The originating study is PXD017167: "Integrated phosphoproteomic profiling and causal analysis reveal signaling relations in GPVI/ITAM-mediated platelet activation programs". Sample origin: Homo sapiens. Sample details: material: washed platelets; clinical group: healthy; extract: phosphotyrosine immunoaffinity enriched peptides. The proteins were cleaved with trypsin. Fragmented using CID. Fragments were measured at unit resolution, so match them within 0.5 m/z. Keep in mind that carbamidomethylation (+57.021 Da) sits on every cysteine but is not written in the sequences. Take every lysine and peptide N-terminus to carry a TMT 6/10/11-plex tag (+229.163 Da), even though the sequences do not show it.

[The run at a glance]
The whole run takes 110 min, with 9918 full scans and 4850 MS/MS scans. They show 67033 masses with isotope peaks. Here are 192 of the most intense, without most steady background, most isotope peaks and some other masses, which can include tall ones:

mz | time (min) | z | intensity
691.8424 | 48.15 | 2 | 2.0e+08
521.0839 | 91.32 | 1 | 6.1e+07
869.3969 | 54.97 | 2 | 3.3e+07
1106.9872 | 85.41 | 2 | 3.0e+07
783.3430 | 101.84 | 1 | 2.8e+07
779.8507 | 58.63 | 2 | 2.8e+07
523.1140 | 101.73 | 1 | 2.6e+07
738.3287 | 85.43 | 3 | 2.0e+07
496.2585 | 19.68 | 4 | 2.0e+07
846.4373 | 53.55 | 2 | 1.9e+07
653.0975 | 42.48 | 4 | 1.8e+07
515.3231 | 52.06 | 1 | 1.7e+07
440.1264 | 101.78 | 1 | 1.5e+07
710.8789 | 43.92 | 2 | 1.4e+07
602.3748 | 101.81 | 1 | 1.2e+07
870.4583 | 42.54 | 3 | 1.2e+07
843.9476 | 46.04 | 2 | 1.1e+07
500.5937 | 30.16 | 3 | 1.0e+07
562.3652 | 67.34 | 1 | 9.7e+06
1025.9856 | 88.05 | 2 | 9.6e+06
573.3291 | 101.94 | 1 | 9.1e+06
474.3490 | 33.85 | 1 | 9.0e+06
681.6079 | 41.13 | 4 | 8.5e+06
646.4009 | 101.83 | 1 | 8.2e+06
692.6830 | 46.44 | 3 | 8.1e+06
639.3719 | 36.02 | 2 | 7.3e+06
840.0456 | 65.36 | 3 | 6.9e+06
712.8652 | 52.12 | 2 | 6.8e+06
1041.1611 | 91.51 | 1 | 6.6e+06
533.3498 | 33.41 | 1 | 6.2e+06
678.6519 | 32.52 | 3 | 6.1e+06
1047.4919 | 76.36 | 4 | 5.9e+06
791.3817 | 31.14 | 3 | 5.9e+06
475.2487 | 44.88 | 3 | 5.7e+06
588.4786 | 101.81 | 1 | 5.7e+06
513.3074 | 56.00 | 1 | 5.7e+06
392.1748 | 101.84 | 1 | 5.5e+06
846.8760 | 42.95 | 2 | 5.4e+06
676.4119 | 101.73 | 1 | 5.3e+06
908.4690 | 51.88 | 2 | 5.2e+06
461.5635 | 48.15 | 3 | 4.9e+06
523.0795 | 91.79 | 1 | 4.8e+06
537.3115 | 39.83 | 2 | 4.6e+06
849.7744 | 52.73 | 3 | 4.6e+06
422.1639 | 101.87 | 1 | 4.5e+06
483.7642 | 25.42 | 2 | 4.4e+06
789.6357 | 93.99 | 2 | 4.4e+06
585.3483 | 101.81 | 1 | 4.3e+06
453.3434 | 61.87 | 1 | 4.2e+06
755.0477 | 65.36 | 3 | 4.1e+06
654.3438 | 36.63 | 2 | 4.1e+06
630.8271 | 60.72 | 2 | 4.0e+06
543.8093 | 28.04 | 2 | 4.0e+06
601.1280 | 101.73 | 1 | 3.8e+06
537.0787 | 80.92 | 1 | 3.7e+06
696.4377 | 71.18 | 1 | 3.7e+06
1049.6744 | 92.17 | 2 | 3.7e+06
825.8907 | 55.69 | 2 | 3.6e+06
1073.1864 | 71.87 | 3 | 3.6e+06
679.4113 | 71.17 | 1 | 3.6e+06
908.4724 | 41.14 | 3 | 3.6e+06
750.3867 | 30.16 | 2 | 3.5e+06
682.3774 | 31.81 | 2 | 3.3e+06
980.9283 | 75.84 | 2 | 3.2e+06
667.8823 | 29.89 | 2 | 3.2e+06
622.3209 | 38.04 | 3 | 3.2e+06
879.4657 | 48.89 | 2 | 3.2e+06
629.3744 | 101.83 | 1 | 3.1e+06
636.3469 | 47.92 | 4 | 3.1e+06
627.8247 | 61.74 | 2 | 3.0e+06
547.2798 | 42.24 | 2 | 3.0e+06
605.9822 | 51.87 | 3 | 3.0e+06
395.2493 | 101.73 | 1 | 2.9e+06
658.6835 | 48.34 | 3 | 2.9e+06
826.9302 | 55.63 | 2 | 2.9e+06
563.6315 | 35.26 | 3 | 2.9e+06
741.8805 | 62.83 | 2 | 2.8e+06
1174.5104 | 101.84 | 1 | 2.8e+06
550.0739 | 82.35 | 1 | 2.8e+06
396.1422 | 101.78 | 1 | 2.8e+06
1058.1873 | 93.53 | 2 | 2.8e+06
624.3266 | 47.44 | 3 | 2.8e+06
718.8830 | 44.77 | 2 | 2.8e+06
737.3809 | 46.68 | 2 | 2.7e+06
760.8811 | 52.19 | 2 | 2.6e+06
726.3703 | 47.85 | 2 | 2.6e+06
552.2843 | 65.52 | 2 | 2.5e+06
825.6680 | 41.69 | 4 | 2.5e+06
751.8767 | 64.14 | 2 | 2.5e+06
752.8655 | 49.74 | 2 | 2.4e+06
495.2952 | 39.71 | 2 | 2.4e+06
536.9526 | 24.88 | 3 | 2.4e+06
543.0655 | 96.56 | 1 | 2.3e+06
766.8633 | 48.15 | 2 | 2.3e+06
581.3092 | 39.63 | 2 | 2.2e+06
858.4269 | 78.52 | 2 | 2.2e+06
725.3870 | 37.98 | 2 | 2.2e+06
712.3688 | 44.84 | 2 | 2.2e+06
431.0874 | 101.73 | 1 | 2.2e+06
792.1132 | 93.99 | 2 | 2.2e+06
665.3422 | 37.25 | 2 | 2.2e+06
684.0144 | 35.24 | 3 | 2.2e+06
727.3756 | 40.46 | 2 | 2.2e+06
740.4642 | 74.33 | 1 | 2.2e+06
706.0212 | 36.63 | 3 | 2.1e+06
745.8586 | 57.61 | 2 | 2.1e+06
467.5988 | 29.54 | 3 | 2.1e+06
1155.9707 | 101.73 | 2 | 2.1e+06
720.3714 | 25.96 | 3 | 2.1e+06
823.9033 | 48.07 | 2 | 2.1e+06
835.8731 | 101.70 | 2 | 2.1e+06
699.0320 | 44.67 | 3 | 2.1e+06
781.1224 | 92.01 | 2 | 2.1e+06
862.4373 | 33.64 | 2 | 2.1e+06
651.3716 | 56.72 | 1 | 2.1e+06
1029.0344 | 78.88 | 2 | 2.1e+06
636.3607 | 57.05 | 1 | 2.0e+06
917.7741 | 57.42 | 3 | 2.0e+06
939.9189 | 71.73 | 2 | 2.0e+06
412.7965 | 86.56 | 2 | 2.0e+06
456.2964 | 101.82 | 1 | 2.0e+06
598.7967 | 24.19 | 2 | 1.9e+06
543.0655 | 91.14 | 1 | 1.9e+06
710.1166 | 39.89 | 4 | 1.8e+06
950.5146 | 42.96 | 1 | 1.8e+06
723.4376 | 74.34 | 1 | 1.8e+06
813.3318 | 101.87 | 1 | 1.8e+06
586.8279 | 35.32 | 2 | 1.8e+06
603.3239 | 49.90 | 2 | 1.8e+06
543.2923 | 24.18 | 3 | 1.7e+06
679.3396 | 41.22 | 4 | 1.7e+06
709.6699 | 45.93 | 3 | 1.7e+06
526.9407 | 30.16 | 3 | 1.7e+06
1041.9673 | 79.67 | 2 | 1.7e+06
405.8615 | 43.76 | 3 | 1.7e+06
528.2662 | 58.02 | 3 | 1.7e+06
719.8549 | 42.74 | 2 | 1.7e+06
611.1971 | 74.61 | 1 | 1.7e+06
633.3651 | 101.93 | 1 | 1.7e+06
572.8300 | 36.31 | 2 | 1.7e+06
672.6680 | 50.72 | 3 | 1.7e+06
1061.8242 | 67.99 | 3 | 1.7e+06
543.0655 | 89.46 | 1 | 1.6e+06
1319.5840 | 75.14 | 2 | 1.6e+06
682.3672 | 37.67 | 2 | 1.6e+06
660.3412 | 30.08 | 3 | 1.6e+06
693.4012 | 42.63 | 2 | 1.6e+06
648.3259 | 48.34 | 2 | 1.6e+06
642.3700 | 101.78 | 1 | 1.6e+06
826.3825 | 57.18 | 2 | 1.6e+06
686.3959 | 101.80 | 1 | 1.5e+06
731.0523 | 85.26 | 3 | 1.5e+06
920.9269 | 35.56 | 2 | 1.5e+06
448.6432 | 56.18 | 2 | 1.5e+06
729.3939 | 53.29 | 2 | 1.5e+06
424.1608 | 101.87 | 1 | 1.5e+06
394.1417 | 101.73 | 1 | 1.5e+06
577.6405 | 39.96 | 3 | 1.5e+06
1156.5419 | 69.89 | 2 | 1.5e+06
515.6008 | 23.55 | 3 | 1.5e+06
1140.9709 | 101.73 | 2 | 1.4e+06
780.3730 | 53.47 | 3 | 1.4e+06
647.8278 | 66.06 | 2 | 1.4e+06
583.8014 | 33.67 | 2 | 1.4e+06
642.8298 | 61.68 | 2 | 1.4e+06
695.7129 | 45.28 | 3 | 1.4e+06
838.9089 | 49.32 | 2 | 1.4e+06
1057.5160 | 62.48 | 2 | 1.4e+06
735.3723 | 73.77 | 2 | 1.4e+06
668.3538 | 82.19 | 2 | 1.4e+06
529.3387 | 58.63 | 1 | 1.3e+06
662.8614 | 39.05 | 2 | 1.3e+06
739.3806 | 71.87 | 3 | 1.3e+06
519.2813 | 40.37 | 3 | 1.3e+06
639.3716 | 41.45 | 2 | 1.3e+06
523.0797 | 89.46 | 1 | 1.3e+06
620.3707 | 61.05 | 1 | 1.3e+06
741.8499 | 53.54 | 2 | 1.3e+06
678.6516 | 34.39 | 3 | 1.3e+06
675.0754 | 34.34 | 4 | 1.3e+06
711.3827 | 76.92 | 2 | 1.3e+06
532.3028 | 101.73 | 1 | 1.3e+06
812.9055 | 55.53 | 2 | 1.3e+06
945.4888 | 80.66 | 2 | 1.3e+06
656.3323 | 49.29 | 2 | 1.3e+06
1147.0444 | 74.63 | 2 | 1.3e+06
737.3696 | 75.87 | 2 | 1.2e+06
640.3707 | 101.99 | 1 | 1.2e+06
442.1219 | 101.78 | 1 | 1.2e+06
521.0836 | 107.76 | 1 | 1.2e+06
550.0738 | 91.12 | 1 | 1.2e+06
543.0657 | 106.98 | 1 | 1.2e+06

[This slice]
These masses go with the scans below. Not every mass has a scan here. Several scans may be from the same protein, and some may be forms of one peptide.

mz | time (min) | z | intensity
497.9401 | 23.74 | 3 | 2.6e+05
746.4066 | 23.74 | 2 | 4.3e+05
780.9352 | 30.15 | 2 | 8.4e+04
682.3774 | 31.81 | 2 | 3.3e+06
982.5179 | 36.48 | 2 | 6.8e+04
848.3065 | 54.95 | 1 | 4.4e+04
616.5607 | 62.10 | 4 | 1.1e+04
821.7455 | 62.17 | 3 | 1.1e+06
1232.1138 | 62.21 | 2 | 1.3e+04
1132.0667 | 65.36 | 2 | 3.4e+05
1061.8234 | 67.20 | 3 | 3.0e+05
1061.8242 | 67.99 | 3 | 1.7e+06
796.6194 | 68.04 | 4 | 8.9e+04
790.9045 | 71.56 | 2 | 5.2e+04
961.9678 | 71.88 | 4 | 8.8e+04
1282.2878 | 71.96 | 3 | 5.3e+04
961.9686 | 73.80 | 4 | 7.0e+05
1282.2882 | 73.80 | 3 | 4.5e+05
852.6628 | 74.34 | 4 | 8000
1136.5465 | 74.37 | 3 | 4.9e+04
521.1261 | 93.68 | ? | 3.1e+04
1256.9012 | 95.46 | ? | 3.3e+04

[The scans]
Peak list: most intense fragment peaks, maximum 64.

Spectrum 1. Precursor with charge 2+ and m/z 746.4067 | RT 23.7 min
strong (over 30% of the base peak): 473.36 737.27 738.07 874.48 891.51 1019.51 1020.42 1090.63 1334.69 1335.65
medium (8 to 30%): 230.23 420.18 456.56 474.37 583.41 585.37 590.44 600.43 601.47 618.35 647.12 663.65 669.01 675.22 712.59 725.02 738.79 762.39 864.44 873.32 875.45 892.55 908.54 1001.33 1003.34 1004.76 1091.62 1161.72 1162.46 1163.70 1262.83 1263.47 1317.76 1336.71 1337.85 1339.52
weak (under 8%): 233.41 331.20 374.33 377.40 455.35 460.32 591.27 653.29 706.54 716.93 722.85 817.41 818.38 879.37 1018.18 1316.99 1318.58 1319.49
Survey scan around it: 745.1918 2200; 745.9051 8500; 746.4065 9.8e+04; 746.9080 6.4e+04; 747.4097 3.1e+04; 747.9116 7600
Labelled peaks: y2+ at 473.36 | y3+ at 601.47 | y5+ at 817.41 | y6+ at 874.48 | y8+ at 1090.63 | y9+ at 1161.72 | b1+ at 331.20 | b4+ at 618.35 | b6+ at 762.39 | b7+ at 891.51 | b8+ at 1019.51 | y2-H2O+ at 455.35 | y3-H2O+ at 583.41 | b4-H2O+ at 600.43 | a2+ at 374.33 | a4+ at 590.44 | precursor-H2O++ at 737.27 | y2+ isotope at 474.37 | y6+ isotope at 875.45 | b7+ isotope at 892.55 | b8+ isotope at 1020.42 | y8+ isotope at 1091.62
Best match: TASEGSEQPK 99%
From: Bridging integrator 2 (BIN2, Q9UBW5)

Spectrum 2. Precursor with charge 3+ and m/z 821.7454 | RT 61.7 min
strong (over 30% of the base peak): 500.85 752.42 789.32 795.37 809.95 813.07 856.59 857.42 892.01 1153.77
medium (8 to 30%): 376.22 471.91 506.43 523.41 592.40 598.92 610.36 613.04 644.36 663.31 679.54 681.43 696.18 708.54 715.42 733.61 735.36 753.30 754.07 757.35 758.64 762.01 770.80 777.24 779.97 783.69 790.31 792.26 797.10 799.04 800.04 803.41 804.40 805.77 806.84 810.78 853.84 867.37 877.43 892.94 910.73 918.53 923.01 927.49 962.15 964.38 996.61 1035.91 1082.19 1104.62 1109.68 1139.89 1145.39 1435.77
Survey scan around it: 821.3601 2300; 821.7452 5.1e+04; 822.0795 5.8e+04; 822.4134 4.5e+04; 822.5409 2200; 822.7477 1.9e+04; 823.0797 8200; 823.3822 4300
Labelled peaks: y1+ at 376.22 | y2+ at 523.41 | y3+ at 610.36 | y4+ at 681.43 | y5+ at 752.42 | y6+ at 867.37 | y7+ at 996.61 | y10+ at 1435.77 | y11++ at 762.01 | y12++ at 805.77 | y13++ at 853.84 | y14++ at 910.73 | b3+ at 644.36 | b4+ at 757.35 | b9++ at 613.04 | b11++ at 799.04 | b12++ at 856.59 | b13++ at 892.01 | b14++ at 927.49 | y3-H2O+ at 592.40 | y4-H2O+ at 663.31 | y5-NH3+ at 735.36 | b14-H2O++ at 918.53 | b15-H2O++ at 962.15 | y5+ isotope at 753.30
Best match: EERLPSSPVY(ph)EDAASFK 98%
From: Src substrate cortactin (CTTN, Q14247)

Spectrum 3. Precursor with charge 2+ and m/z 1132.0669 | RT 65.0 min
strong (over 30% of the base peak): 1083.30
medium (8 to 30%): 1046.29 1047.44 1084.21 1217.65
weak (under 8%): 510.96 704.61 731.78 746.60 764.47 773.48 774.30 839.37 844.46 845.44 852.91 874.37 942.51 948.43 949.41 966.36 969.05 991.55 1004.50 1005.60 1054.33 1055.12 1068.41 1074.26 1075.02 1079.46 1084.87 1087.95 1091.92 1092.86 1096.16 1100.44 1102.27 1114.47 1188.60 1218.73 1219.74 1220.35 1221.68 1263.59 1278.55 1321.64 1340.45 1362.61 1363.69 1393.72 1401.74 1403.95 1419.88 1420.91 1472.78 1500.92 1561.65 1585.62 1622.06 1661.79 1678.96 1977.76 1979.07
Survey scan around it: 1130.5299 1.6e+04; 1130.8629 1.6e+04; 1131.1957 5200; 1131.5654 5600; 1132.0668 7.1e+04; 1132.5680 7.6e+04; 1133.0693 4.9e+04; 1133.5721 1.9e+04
Labelled peaks: y8+ at 1046.29 | b3+ at 773.48 | b7+ at 1217.65 | y8-H3PO4+ at 948.43 | y11-H3PO4+ at 1263.59 | b9-H3PO4+ at 1401.74 | b11-H3PO4++ at 839.37 | precursor-H3PO4++ at 1083.30 | b3+ isotope at 774.30 | b7+ isotope at 1218.73
Best match: GKEESLDS(ph)DLYAELR 65%; GKEESLDSDLY(ph)AELR 20%
From: Platelet basic protein (PPBP, P02775)

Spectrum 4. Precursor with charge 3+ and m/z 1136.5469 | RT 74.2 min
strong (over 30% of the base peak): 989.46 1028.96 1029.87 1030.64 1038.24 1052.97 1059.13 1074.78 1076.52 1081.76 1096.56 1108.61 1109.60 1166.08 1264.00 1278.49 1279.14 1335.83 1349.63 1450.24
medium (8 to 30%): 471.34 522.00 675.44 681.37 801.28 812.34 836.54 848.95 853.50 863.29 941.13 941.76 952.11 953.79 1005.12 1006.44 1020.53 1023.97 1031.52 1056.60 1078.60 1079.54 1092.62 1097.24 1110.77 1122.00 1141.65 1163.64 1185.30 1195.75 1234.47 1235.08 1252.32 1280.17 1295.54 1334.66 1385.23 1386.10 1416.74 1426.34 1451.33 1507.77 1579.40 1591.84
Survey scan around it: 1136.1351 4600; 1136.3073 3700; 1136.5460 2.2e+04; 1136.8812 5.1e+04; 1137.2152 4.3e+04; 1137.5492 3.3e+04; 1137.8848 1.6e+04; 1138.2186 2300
Labelled peaks: y11+ at 1252.32 | y12+ at 1349.63 | y17++ at 989.46 | y18++ at 1038.24 | y23++ at 1278.49 | b6+ at 853.50 | b9+ at 1108.61 | b17++ at 1029.87 | b19++ at 1122.00 | b20++ at 1166.08 | b22++ at 1264.00 | b23++ at 1385.23 | y20-H2O++ at 1141.65 | b6-NH3+ at 836.54 | b8-NH3+ at 1020.53 | b18++ or y9+ at 1078.60 | y22++ or y11-H2O+ at 1234.47 | b9+ isotope at 1109.60
Best match: TQTPPVSPAPQPTEERLPSSPVY(ph)EDAASF 90%
From: Src substrate cortactin (CTTN, Q14247)

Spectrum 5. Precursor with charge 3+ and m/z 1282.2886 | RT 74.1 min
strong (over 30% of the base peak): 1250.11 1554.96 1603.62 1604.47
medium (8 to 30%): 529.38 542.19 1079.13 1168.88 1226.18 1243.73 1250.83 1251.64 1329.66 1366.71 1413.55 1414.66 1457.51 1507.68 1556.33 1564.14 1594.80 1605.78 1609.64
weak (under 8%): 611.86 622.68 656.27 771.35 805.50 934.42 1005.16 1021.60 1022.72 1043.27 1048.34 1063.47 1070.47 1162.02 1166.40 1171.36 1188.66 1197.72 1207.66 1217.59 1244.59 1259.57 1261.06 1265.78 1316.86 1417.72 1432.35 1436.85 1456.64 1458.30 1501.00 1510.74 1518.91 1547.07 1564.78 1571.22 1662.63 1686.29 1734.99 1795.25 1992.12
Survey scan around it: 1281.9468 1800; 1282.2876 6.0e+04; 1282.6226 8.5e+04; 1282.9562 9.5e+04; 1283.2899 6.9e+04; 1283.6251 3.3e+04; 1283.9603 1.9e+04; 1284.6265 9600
Labelled peaks: y12+ at 1609.64 | y24++ at 1456.64 | y26++ at 1554.96 | y27++ at 1603.62 | b9+ at 1188.66 | b12+ at 1510.74 | b19++ at 1162.02 | b25++ at 1507.68 | y10-H2O+ at 1417.72 | y19-H2O++ at 1207.66 | y25-H3PO4++ at 1457.51 | b3-H3PO4+ at 542.19 | b29-H3PO4++ at 1686.29 | b11+ or y23++ at 1413.55 | b13-NH3+ or y27-NH3++ at 1594.80 | precursor-H3PO4+++ at 1250.11
Best match: TQT(ph)PPVSPAPQPTEERLPSSPVYEDAAS(ph)FK 35%; TQT(ph)PPVSPAPQPTEERLPSSPVY(ph)EDAASFK 20%; TQTPPVS(ph)PAPQPTEERLPSSPVYEDAAS(ph)FK 10%; T(ph)QTPPVSPAPQPTEERLPSSPVYEDAAS(ph)FK 5%
From: Src substrate cortactin (CTTN, Q14247), if the peptide is right

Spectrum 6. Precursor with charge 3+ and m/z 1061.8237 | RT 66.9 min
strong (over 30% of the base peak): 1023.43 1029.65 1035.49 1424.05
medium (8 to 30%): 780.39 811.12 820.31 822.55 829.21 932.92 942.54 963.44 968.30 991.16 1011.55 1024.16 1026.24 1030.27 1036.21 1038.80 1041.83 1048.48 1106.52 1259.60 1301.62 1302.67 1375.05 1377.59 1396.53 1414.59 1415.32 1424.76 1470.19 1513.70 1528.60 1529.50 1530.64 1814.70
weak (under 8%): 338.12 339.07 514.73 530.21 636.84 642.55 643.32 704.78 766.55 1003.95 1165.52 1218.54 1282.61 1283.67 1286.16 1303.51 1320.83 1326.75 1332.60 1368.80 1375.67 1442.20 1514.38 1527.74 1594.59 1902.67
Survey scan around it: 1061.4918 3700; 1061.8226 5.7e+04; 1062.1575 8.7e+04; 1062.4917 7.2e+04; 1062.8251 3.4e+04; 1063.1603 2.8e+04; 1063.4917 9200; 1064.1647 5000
Labelled peaks: y2+ at 338.12 | y8+ at 942.54 | y11+ at 1301.62 | y16+ at 1814.70 | y24++ at 1377.59 | y25++ at 1442.20 | b6+ at 1029.65 | b9+ at 1282.61 | b24++ at 1424.05 | y24-H2O++ at 1368.80 | b6-H2O+ at 1011.55 | b21-H2O++ at 1286.16 | y14++ or b13++ at 829.21
Best match: AELSY(ph)RGPVSGTEPEPVYSMEAADYR 70%; AELS(ph)YRGPVSGTEPEPVYSMEAADYR 15%; AELSYRGPVS(ph)GTEPEPVYSMEAADYR 5%
From: Src substrate cortactin (CTTN, Q14247)

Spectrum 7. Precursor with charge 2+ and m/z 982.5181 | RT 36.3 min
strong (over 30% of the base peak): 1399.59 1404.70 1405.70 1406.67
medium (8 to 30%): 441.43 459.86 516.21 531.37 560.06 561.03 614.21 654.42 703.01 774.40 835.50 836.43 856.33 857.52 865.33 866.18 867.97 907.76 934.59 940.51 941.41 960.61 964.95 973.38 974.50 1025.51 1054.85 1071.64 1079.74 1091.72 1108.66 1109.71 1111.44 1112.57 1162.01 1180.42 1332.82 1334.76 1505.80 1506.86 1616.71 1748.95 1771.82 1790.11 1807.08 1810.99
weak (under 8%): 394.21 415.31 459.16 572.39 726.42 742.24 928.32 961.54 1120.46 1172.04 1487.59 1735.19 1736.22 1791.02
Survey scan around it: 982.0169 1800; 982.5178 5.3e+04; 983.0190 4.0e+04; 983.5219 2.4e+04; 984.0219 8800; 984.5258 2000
Labelled peaks: y7+ at 856.33 | y10+ at 1111.44 | y12++ at 654.42 | y13+ at 1404.70 | y13++ at 703.01 | y14+ at 1505.80 | b2+ at 459.16 | b3+ at 560.06 | b7+ at 940.51 | b9+ at 1108.66 | b15+ at 1790.11 | y3-H2O+ at 415.31 | y4-H2O+ at 516.21 | y5-NH3+ at 614.21 | y6-NH3+ at 742.24 | y14-H2O+ at 1487.59 | y15-NH3+ at 1616.71 | b2-H2O+ at 441.43 | b6-H2O+ at 835.50 | b6-NH3+ at 836.43 | b9-NH3+ at 1091.72 | b15-H2O+ at 1771.82 | a5+ at 726.42 | precursor-H2O++ at 973.38 | b7+ isotope at 941.41 | b9+ isotope at 1109.71 | y13+ isotope at 1405.70 | y14+ isotope at 1506.86 | b15+ isotope at 1791.02
Best match: TQTPPVSPAPQPTEER 90%
From: Src substrate cortactin (CTTN, Q14247)

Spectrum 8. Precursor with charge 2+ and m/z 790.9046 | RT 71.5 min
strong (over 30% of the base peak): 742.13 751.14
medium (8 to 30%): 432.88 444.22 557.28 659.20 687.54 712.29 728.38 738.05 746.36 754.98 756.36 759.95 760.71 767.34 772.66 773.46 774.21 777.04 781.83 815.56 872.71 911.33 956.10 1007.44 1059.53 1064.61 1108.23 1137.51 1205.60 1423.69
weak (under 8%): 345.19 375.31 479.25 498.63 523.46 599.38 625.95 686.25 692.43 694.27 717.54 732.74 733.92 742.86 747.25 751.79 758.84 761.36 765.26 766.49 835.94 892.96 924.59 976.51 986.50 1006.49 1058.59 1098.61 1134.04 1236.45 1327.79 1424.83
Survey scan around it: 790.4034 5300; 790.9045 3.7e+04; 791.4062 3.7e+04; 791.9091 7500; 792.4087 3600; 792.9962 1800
Labelled peaks: y2+ at 523.46 | y3+ at 766.49 | y6+ at 1137.51 | y7+ at 1236.45 | b1+ at 345.19 | b2+ at 444.22 | b3+ at 557.28 | b4+ at 686.25 | b5+ at 815.56 | b6+ at 1058.59 | b7+ at 1205.60 | y5-H2O+ at 1006.49 | y5-NH3+ at 1007.44 | precursor-H2O++ at 781.83
Best match: DVIEEY(ph)FK 99%
From: Small ribosomal subunit protein eS12 (RPS12, P25398)

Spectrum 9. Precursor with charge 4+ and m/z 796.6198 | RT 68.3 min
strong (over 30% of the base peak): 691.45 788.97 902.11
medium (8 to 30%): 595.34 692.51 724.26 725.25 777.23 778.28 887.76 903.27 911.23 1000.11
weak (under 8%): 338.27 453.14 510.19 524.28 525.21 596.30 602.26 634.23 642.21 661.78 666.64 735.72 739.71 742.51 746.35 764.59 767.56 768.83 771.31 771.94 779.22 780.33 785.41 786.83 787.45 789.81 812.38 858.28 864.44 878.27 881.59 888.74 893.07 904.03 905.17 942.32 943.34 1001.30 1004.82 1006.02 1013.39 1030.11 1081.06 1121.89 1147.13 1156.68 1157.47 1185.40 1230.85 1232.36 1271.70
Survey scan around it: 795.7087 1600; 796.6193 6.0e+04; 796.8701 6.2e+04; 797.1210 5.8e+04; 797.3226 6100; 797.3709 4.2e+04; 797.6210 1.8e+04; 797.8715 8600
Labelled peaks: y2+ at 338.27 | y3+ at 453.14 | y4+ at 524.28 | y5+ at 595.34 | y6+ at 724.26 | y9+ at 1185.40 | y11++ at 691.45 | b13++ at 788.97 | b15++ at 902.11 | b17++ at 1000.11 | b10-H2O+ at 1271.70 | y4+ isotope at 525.21 | y5+ isotope at 596.30
Best match: AELSYRGPVSGTEPEPVY(ph)SMEAADYR 85%
From: Src substrate cortactin (CTTN, Q14247)

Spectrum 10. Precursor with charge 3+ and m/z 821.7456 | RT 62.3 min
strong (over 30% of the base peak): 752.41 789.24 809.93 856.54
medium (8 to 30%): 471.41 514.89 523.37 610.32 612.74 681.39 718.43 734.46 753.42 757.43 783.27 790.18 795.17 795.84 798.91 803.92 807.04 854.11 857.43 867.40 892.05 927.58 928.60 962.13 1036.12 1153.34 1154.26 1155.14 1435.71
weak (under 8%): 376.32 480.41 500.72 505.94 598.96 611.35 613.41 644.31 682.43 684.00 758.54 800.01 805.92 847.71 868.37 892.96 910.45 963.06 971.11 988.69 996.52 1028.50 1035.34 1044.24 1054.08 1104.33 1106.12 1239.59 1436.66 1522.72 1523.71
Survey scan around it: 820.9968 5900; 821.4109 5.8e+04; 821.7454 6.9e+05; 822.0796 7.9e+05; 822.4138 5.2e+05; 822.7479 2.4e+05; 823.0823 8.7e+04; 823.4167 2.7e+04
The same precursor as scan 2. Shared peaks include that scan's y3+, y4+, y5+, y6+, y7+, y10+, y13++ and y14++.
Labelled peaks: y1+ at 376.32 | y2+ at 523.37 | y3+ at 610.32 | y4+ at 681.39 | y5+ at 752.41 | y6+ at 867.40 | y7+ at 996.52 | y8+ at 1239.59 | y10+ at 1435.71 | y10++ at 718.43 | y11+ at 1522.72 | y13++ at 854.11 | y14++ at 910.45 | y15++ at 988.69 | b3+ at 644.31 | b4+ at 757.43 | b6++ at 471.41 | b7+ at 1028.50 | b7++ at 514.89 | b9++ at 612.74 | b10++ at 734.46 | b11++ at 798.91 | b12++ at 856.54 | b13++ at 892.05 | b14++ at 927.58 | b15++ at 971.11 | b15-H2O++ at 962.13 | y4+ isotope at 682.43 | y5+ isotope at 753.42 | y6+ isotope at 868.37 | y10+ isotope at 1436.66
Best match: EERLPSSPVY(ph)EDAASFK 99%
From: Src substrate cortactin (CTTN, Q14247)

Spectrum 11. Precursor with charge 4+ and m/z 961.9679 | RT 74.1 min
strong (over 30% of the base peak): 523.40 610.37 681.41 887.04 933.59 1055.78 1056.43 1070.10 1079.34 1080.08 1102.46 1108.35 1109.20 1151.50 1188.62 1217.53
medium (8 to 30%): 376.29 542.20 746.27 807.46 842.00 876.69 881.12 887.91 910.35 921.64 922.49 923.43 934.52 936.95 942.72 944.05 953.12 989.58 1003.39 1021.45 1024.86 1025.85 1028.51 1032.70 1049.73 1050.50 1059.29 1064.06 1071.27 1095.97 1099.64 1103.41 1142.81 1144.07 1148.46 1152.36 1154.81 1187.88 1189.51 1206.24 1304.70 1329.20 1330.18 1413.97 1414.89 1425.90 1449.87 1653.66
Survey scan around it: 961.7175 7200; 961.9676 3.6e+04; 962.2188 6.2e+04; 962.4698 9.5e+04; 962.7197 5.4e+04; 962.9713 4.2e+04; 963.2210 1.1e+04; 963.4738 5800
Labelled peaks: y1+ at 376.29 | y2+ at 523.40 | y3+ at 610.37 | y4+ at 681.41 | y21++ at 1329.20 | y23+++ at 942.72 | b6+ at 933.59 | b9+ at 1188.62 | b17++ at 1070.10 | b7-H3PO4+ at 922.49 | b8-H2O+ at 1099.64 | y22+++ or y14++ at 910.35 | b6+ isotope at 934.52 | b9+ isotope at 1189.51
Best match: TQT(ph)PPVSPAPQPTEERLPSSPVY(ph)EDAASFK 35%; TQT(ph)PPVSPAPQPTEERLPSS(ph)PVYEDAASFK 30%; TQT(ph)PPVSPAPQPTEERLPS(ph)SPVYEDAASFK 5%; T(ph)QTPPVSPAPQPTEERLPSSPVY(ph)EDAASFK 5%
From: Src substrate cortactin (CTTN, Q14247), if the peptide is right

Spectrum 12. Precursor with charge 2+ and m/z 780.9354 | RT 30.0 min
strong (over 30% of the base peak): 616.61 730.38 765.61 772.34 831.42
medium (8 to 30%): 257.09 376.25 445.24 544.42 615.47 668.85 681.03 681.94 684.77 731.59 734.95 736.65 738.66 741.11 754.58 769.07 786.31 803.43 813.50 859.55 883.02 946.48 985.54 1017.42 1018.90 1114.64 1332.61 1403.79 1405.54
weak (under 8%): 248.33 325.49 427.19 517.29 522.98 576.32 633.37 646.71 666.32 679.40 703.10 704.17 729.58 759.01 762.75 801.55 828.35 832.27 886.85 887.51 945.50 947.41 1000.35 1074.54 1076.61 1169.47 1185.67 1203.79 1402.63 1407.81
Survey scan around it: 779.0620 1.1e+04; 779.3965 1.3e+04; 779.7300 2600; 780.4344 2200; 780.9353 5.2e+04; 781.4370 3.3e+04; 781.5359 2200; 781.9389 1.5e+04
Labelled peaks: y1+ at 376.25 | y3+ at 576.32 | y4+ at 633.37 | y5+ at 730.38 | y6+ at 859.55 | y7+ at 946.48 | y8+ at 1017.42 | b2+ at 445.24 | b3+ at 544.42 | b4+ at 615.47 | b6+ at 831.42 | b8+ at 985.54 | b9+ at 1114.64 | b10+ at 1185.67 | b2-H2O+ at 427.19 | b6-H2O+ at 813.50 | a6+ at 803.43 | precursor-H2O++ at 772.34 | b6+ isotope at 832.27 | y7+ isotope at 947.41
Best match: SQVASEPGEAK 99%
From: Bridging integrator 2 (BIN2, Q9UBW5)

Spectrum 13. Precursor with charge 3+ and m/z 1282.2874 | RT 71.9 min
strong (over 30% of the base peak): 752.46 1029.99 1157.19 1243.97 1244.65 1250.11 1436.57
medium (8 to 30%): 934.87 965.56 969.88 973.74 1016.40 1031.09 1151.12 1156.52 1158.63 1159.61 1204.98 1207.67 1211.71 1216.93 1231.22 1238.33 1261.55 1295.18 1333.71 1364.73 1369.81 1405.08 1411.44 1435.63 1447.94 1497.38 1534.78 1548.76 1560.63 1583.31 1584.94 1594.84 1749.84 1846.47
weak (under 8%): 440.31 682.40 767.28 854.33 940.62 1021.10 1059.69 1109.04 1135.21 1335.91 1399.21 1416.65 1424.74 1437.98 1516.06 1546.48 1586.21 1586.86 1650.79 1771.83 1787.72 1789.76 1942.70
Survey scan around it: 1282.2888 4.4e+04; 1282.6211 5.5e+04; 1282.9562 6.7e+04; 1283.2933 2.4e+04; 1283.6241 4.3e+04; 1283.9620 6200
Against scan 7, this peptide measures about 1880.82 Da heavier. Shared peaks include that scan's b7+ and b15+. Moved by the same mass, divided by the ion's charge: scan 7's y12++ to 1594.84 (y26++ here).
Labelled peaks: y5+ at 752.46 | y10+ at 1435.63 | y22++ at 1405.08 | y26++ at 1594.84 | b7+ at 940.62 | b11+ at 1333.71 | b15+ at 1789.76 | b16++ at 973.74 | b17++ at 1029.99 | y19-H3PO4++ at 1207.67 | y24-H3PO4++ at 1447.94 | b15-H2O+ at 1771.83 | b17-H2O++ at 1021.10 | b20-H3PO4++ at 1156.52 | precursor-H3PO4+++ at 1250.11
Best match: TQTPPVSPAPQPTEERLPSS(ph)PVY(ph)EDAASFK 75%; TQTPPVSPAPQPTEERLPS(ph)SPVY(ph)EDAASFK 10%
From: Src substrate cortactin (CTTN, Q14247)

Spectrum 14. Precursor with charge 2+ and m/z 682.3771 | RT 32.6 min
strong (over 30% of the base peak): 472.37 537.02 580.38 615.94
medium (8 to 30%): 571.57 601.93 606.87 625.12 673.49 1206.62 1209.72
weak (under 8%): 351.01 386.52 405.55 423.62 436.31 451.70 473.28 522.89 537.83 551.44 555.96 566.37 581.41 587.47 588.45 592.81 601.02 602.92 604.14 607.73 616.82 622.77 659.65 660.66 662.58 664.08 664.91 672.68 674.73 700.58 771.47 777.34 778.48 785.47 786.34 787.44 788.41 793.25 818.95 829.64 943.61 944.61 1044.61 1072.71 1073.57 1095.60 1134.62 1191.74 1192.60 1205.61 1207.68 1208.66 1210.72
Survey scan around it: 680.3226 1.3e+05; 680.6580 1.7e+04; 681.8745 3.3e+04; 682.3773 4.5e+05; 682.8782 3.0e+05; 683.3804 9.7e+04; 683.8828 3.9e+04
Labelled peaks: y8+ at 777.34 | b1+ at 587.47 | b3+ at 771.47 | b5+ at 943.61 | b5++ at 472.37 | b6+ at 1072.71 | b6++ at 537.02 | b7++ at 580.38 | b8++ at 615.94 | b7-H2O++ at 571.57 | b8-H2O++ at 606.87 | precursor-H2O++ at 673.49 | b1+ isotope at 588.45 | y8+ isotope at 778.48 | b5+ isotope at 944.61 | b6+ isotope at 1073.57
Best match: KLAGDESAD 99%
From: Platelet basic protein (PPBP, P02775)

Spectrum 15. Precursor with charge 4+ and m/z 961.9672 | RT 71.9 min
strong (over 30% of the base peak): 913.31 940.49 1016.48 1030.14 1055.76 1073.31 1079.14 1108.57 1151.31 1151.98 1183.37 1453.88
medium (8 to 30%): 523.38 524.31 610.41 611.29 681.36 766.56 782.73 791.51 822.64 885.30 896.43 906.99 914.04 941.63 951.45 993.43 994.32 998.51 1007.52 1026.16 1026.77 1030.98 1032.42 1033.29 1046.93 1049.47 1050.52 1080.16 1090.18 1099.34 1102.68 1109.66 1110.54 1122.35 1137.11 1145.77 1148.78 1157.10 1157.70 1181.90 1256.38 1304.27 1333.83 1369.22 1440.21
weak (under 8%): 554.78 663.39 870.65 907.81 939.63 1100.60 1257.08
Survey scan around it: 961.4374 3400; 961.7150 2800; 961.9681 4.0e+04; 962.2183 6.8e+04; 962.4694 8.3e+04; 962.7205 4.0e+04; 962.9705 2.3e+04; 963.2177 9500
Compared with scan 4, this peptide measures about 437.22 Da heavier. Recurring here: that scan's b9+, b17++ and b19++.
Labelled peaks: y2+ at 523.38 | y3+ at 610.41 | y4+ at 681.36 | y17++ at 1157.70 | y21++ at 1369.22 | y21+++ at 913.31 | b7+ at 940.49 | b9+ at 1108.57 | b9++ at 554.78 | b11+ at 1333.83 | b17++ at 1030.14 | b19++ at 1122.35 | y4-H2O+ at 663.39 | b7+ isotope at 941.63 | b9+ isotope at 1109.66
Best match: TQTPPVSPAPQPTEERLPSS(ph)PVY(ph)EDAASFK 65%; TQTPPVSPAPQPTEERLPS(ph)SPVY(ph)EDAASFK 10%
From: Src substrate cortactin (CTTN, Q14247), if the peptide is right

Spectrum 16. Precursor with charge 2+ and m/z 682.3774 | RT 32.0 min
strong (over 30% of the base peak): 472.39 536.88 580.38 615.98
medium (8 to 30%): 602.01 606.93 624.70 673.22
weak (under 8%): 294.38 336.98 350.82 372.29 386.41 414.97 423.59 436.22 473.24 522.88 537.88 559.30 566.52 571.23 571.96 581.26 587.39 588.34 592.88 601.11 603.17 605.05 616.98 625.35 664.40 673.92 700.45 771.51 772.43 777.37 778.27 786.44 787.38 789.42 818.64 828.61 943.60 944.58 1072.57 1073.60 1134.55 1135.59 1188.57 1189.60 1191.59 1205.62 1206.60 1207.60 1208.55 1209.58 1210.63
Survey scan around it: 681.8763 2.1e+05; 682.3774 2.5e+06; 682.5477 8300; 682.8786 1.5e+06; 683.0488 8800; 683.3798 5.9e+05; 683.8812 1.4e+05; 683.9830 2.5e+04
The same precursor as scan 14. Recurring here: that scan's b1+, b3+, b5+, b5++, b6+, b6++, b7++ and b8++.
Labelled peaks: y7+ at 664.40 | b1+ at 587.39 | b2+ at 700.45 | b3+ at 771.51 | b5+ at 943.60 | b5++ at 472.39 | b6+ at 1072.57 | b6++ at 536.88 | b7++ at 580.38 | b8++ at 615.98 | b8-H2O++ at 606.93 | precursor-H2O++ at 673.22 | b1+ isotope at 588.34 | b3+ isotope at 772.43 | b5+ isotope at 944.58 | b6+ isotope at 1073.60
Best match: KLAGDESAD 99%
From: Platelet basic protein (PPBP, P02775)

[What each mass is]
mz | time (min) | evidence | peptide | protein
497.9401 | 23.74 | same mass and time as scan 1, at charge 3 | TASEGSEQPK | BIN2
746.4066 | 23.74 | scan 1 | TASEGSEQPK | BIN2
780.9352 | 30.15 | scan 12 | SQVASEPGEAK | BIN2
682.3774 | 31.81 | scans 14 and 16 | KLAGDESAD | PPBP
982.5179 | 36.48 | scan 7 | TQTPPVSPAPQPTEER | CTTN
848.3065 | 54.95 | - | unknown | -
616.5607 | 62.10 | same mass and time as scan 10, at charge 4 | EERLPSSPVY(ph)EDAASFK | CTTN
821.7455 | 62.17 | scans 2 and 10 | EERLPSSPVY(ph)EDAASFK | CTTN
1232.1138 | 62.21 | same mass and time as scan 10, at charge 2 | EERLPSSPVY(ph)EDAASFK | CTTN
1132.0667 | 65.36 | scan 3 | GKEESLDS(ph)DLYAELR (site uncertain) | PPBP
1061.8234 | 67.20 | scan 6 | AELSY(ph)RGPVSGTEPEPVYSMEAADYR (site uncertain) | CTTN
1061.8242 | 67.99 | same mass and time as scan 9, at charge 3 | AELSYRGPVSGTEPEPVY(ph)SMEAADYR | CTTN
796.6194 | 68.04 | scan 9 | AELSYRGPVSGTEPEPVY(ph)SMEAADYR | CTTN
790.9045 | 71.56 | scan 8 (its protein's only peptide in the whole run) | DVIEEY(ph)FK | RPS12 (rests on one peptide)
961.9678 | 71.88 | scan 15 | TQTPPVSPAPQPTEERLPSS(ph)PVY(ph)EDAASFK (uncertain) | CTTN, if the peptide is right
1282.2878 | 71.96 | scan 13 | TQTPPVSPAPQPTEERLPSS(ph)PVY(ph)EDAASFK (site uncertain) | CTTN
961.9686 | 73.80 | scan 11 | TQT(ph)PPVSPAPQPTEERLPSSPVY(ph)EDAASFK (only a guess) | CTTN, if the peptide is right
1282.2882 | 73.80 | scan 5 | TQT(ph)PPVSPAPQPTEERLPSSPVYEDAAS(ph)FK (only a guess) | CTTN, if the peptide is right
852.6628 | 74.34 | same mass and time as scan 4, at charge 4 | TQTPPVSPAPQPTEERLPSSPVY(ph)EDAASF | CTTN
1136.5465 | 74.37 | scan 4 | TQTPPVSPAPQPTEERLPSSPVY(ph)EDAASF | CTTN
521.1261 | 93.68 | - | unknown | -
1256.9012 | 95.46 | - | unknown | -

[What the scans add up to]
- Scans 1 and 12: 2 peptides of Bridging integrator 2 (BIN2, Q9UBW5). These scans cover residues 393-402 and 504-514 of its 565 residues.
- Scans 2, 4, 6, 7, 9, 10 and 13: 5 peptides of Src substrate cortactin (CTTN, Q14247). These scans cover residues 399-454 of its 550 residues. Scans 5, 11 and 15 may belong here too.
- Scans 3, 14 and 16: 2 peptides of Platelet basic protein (PPBP, P02775). These scans cover residues 48-62 and 120-128 of its 128 residues.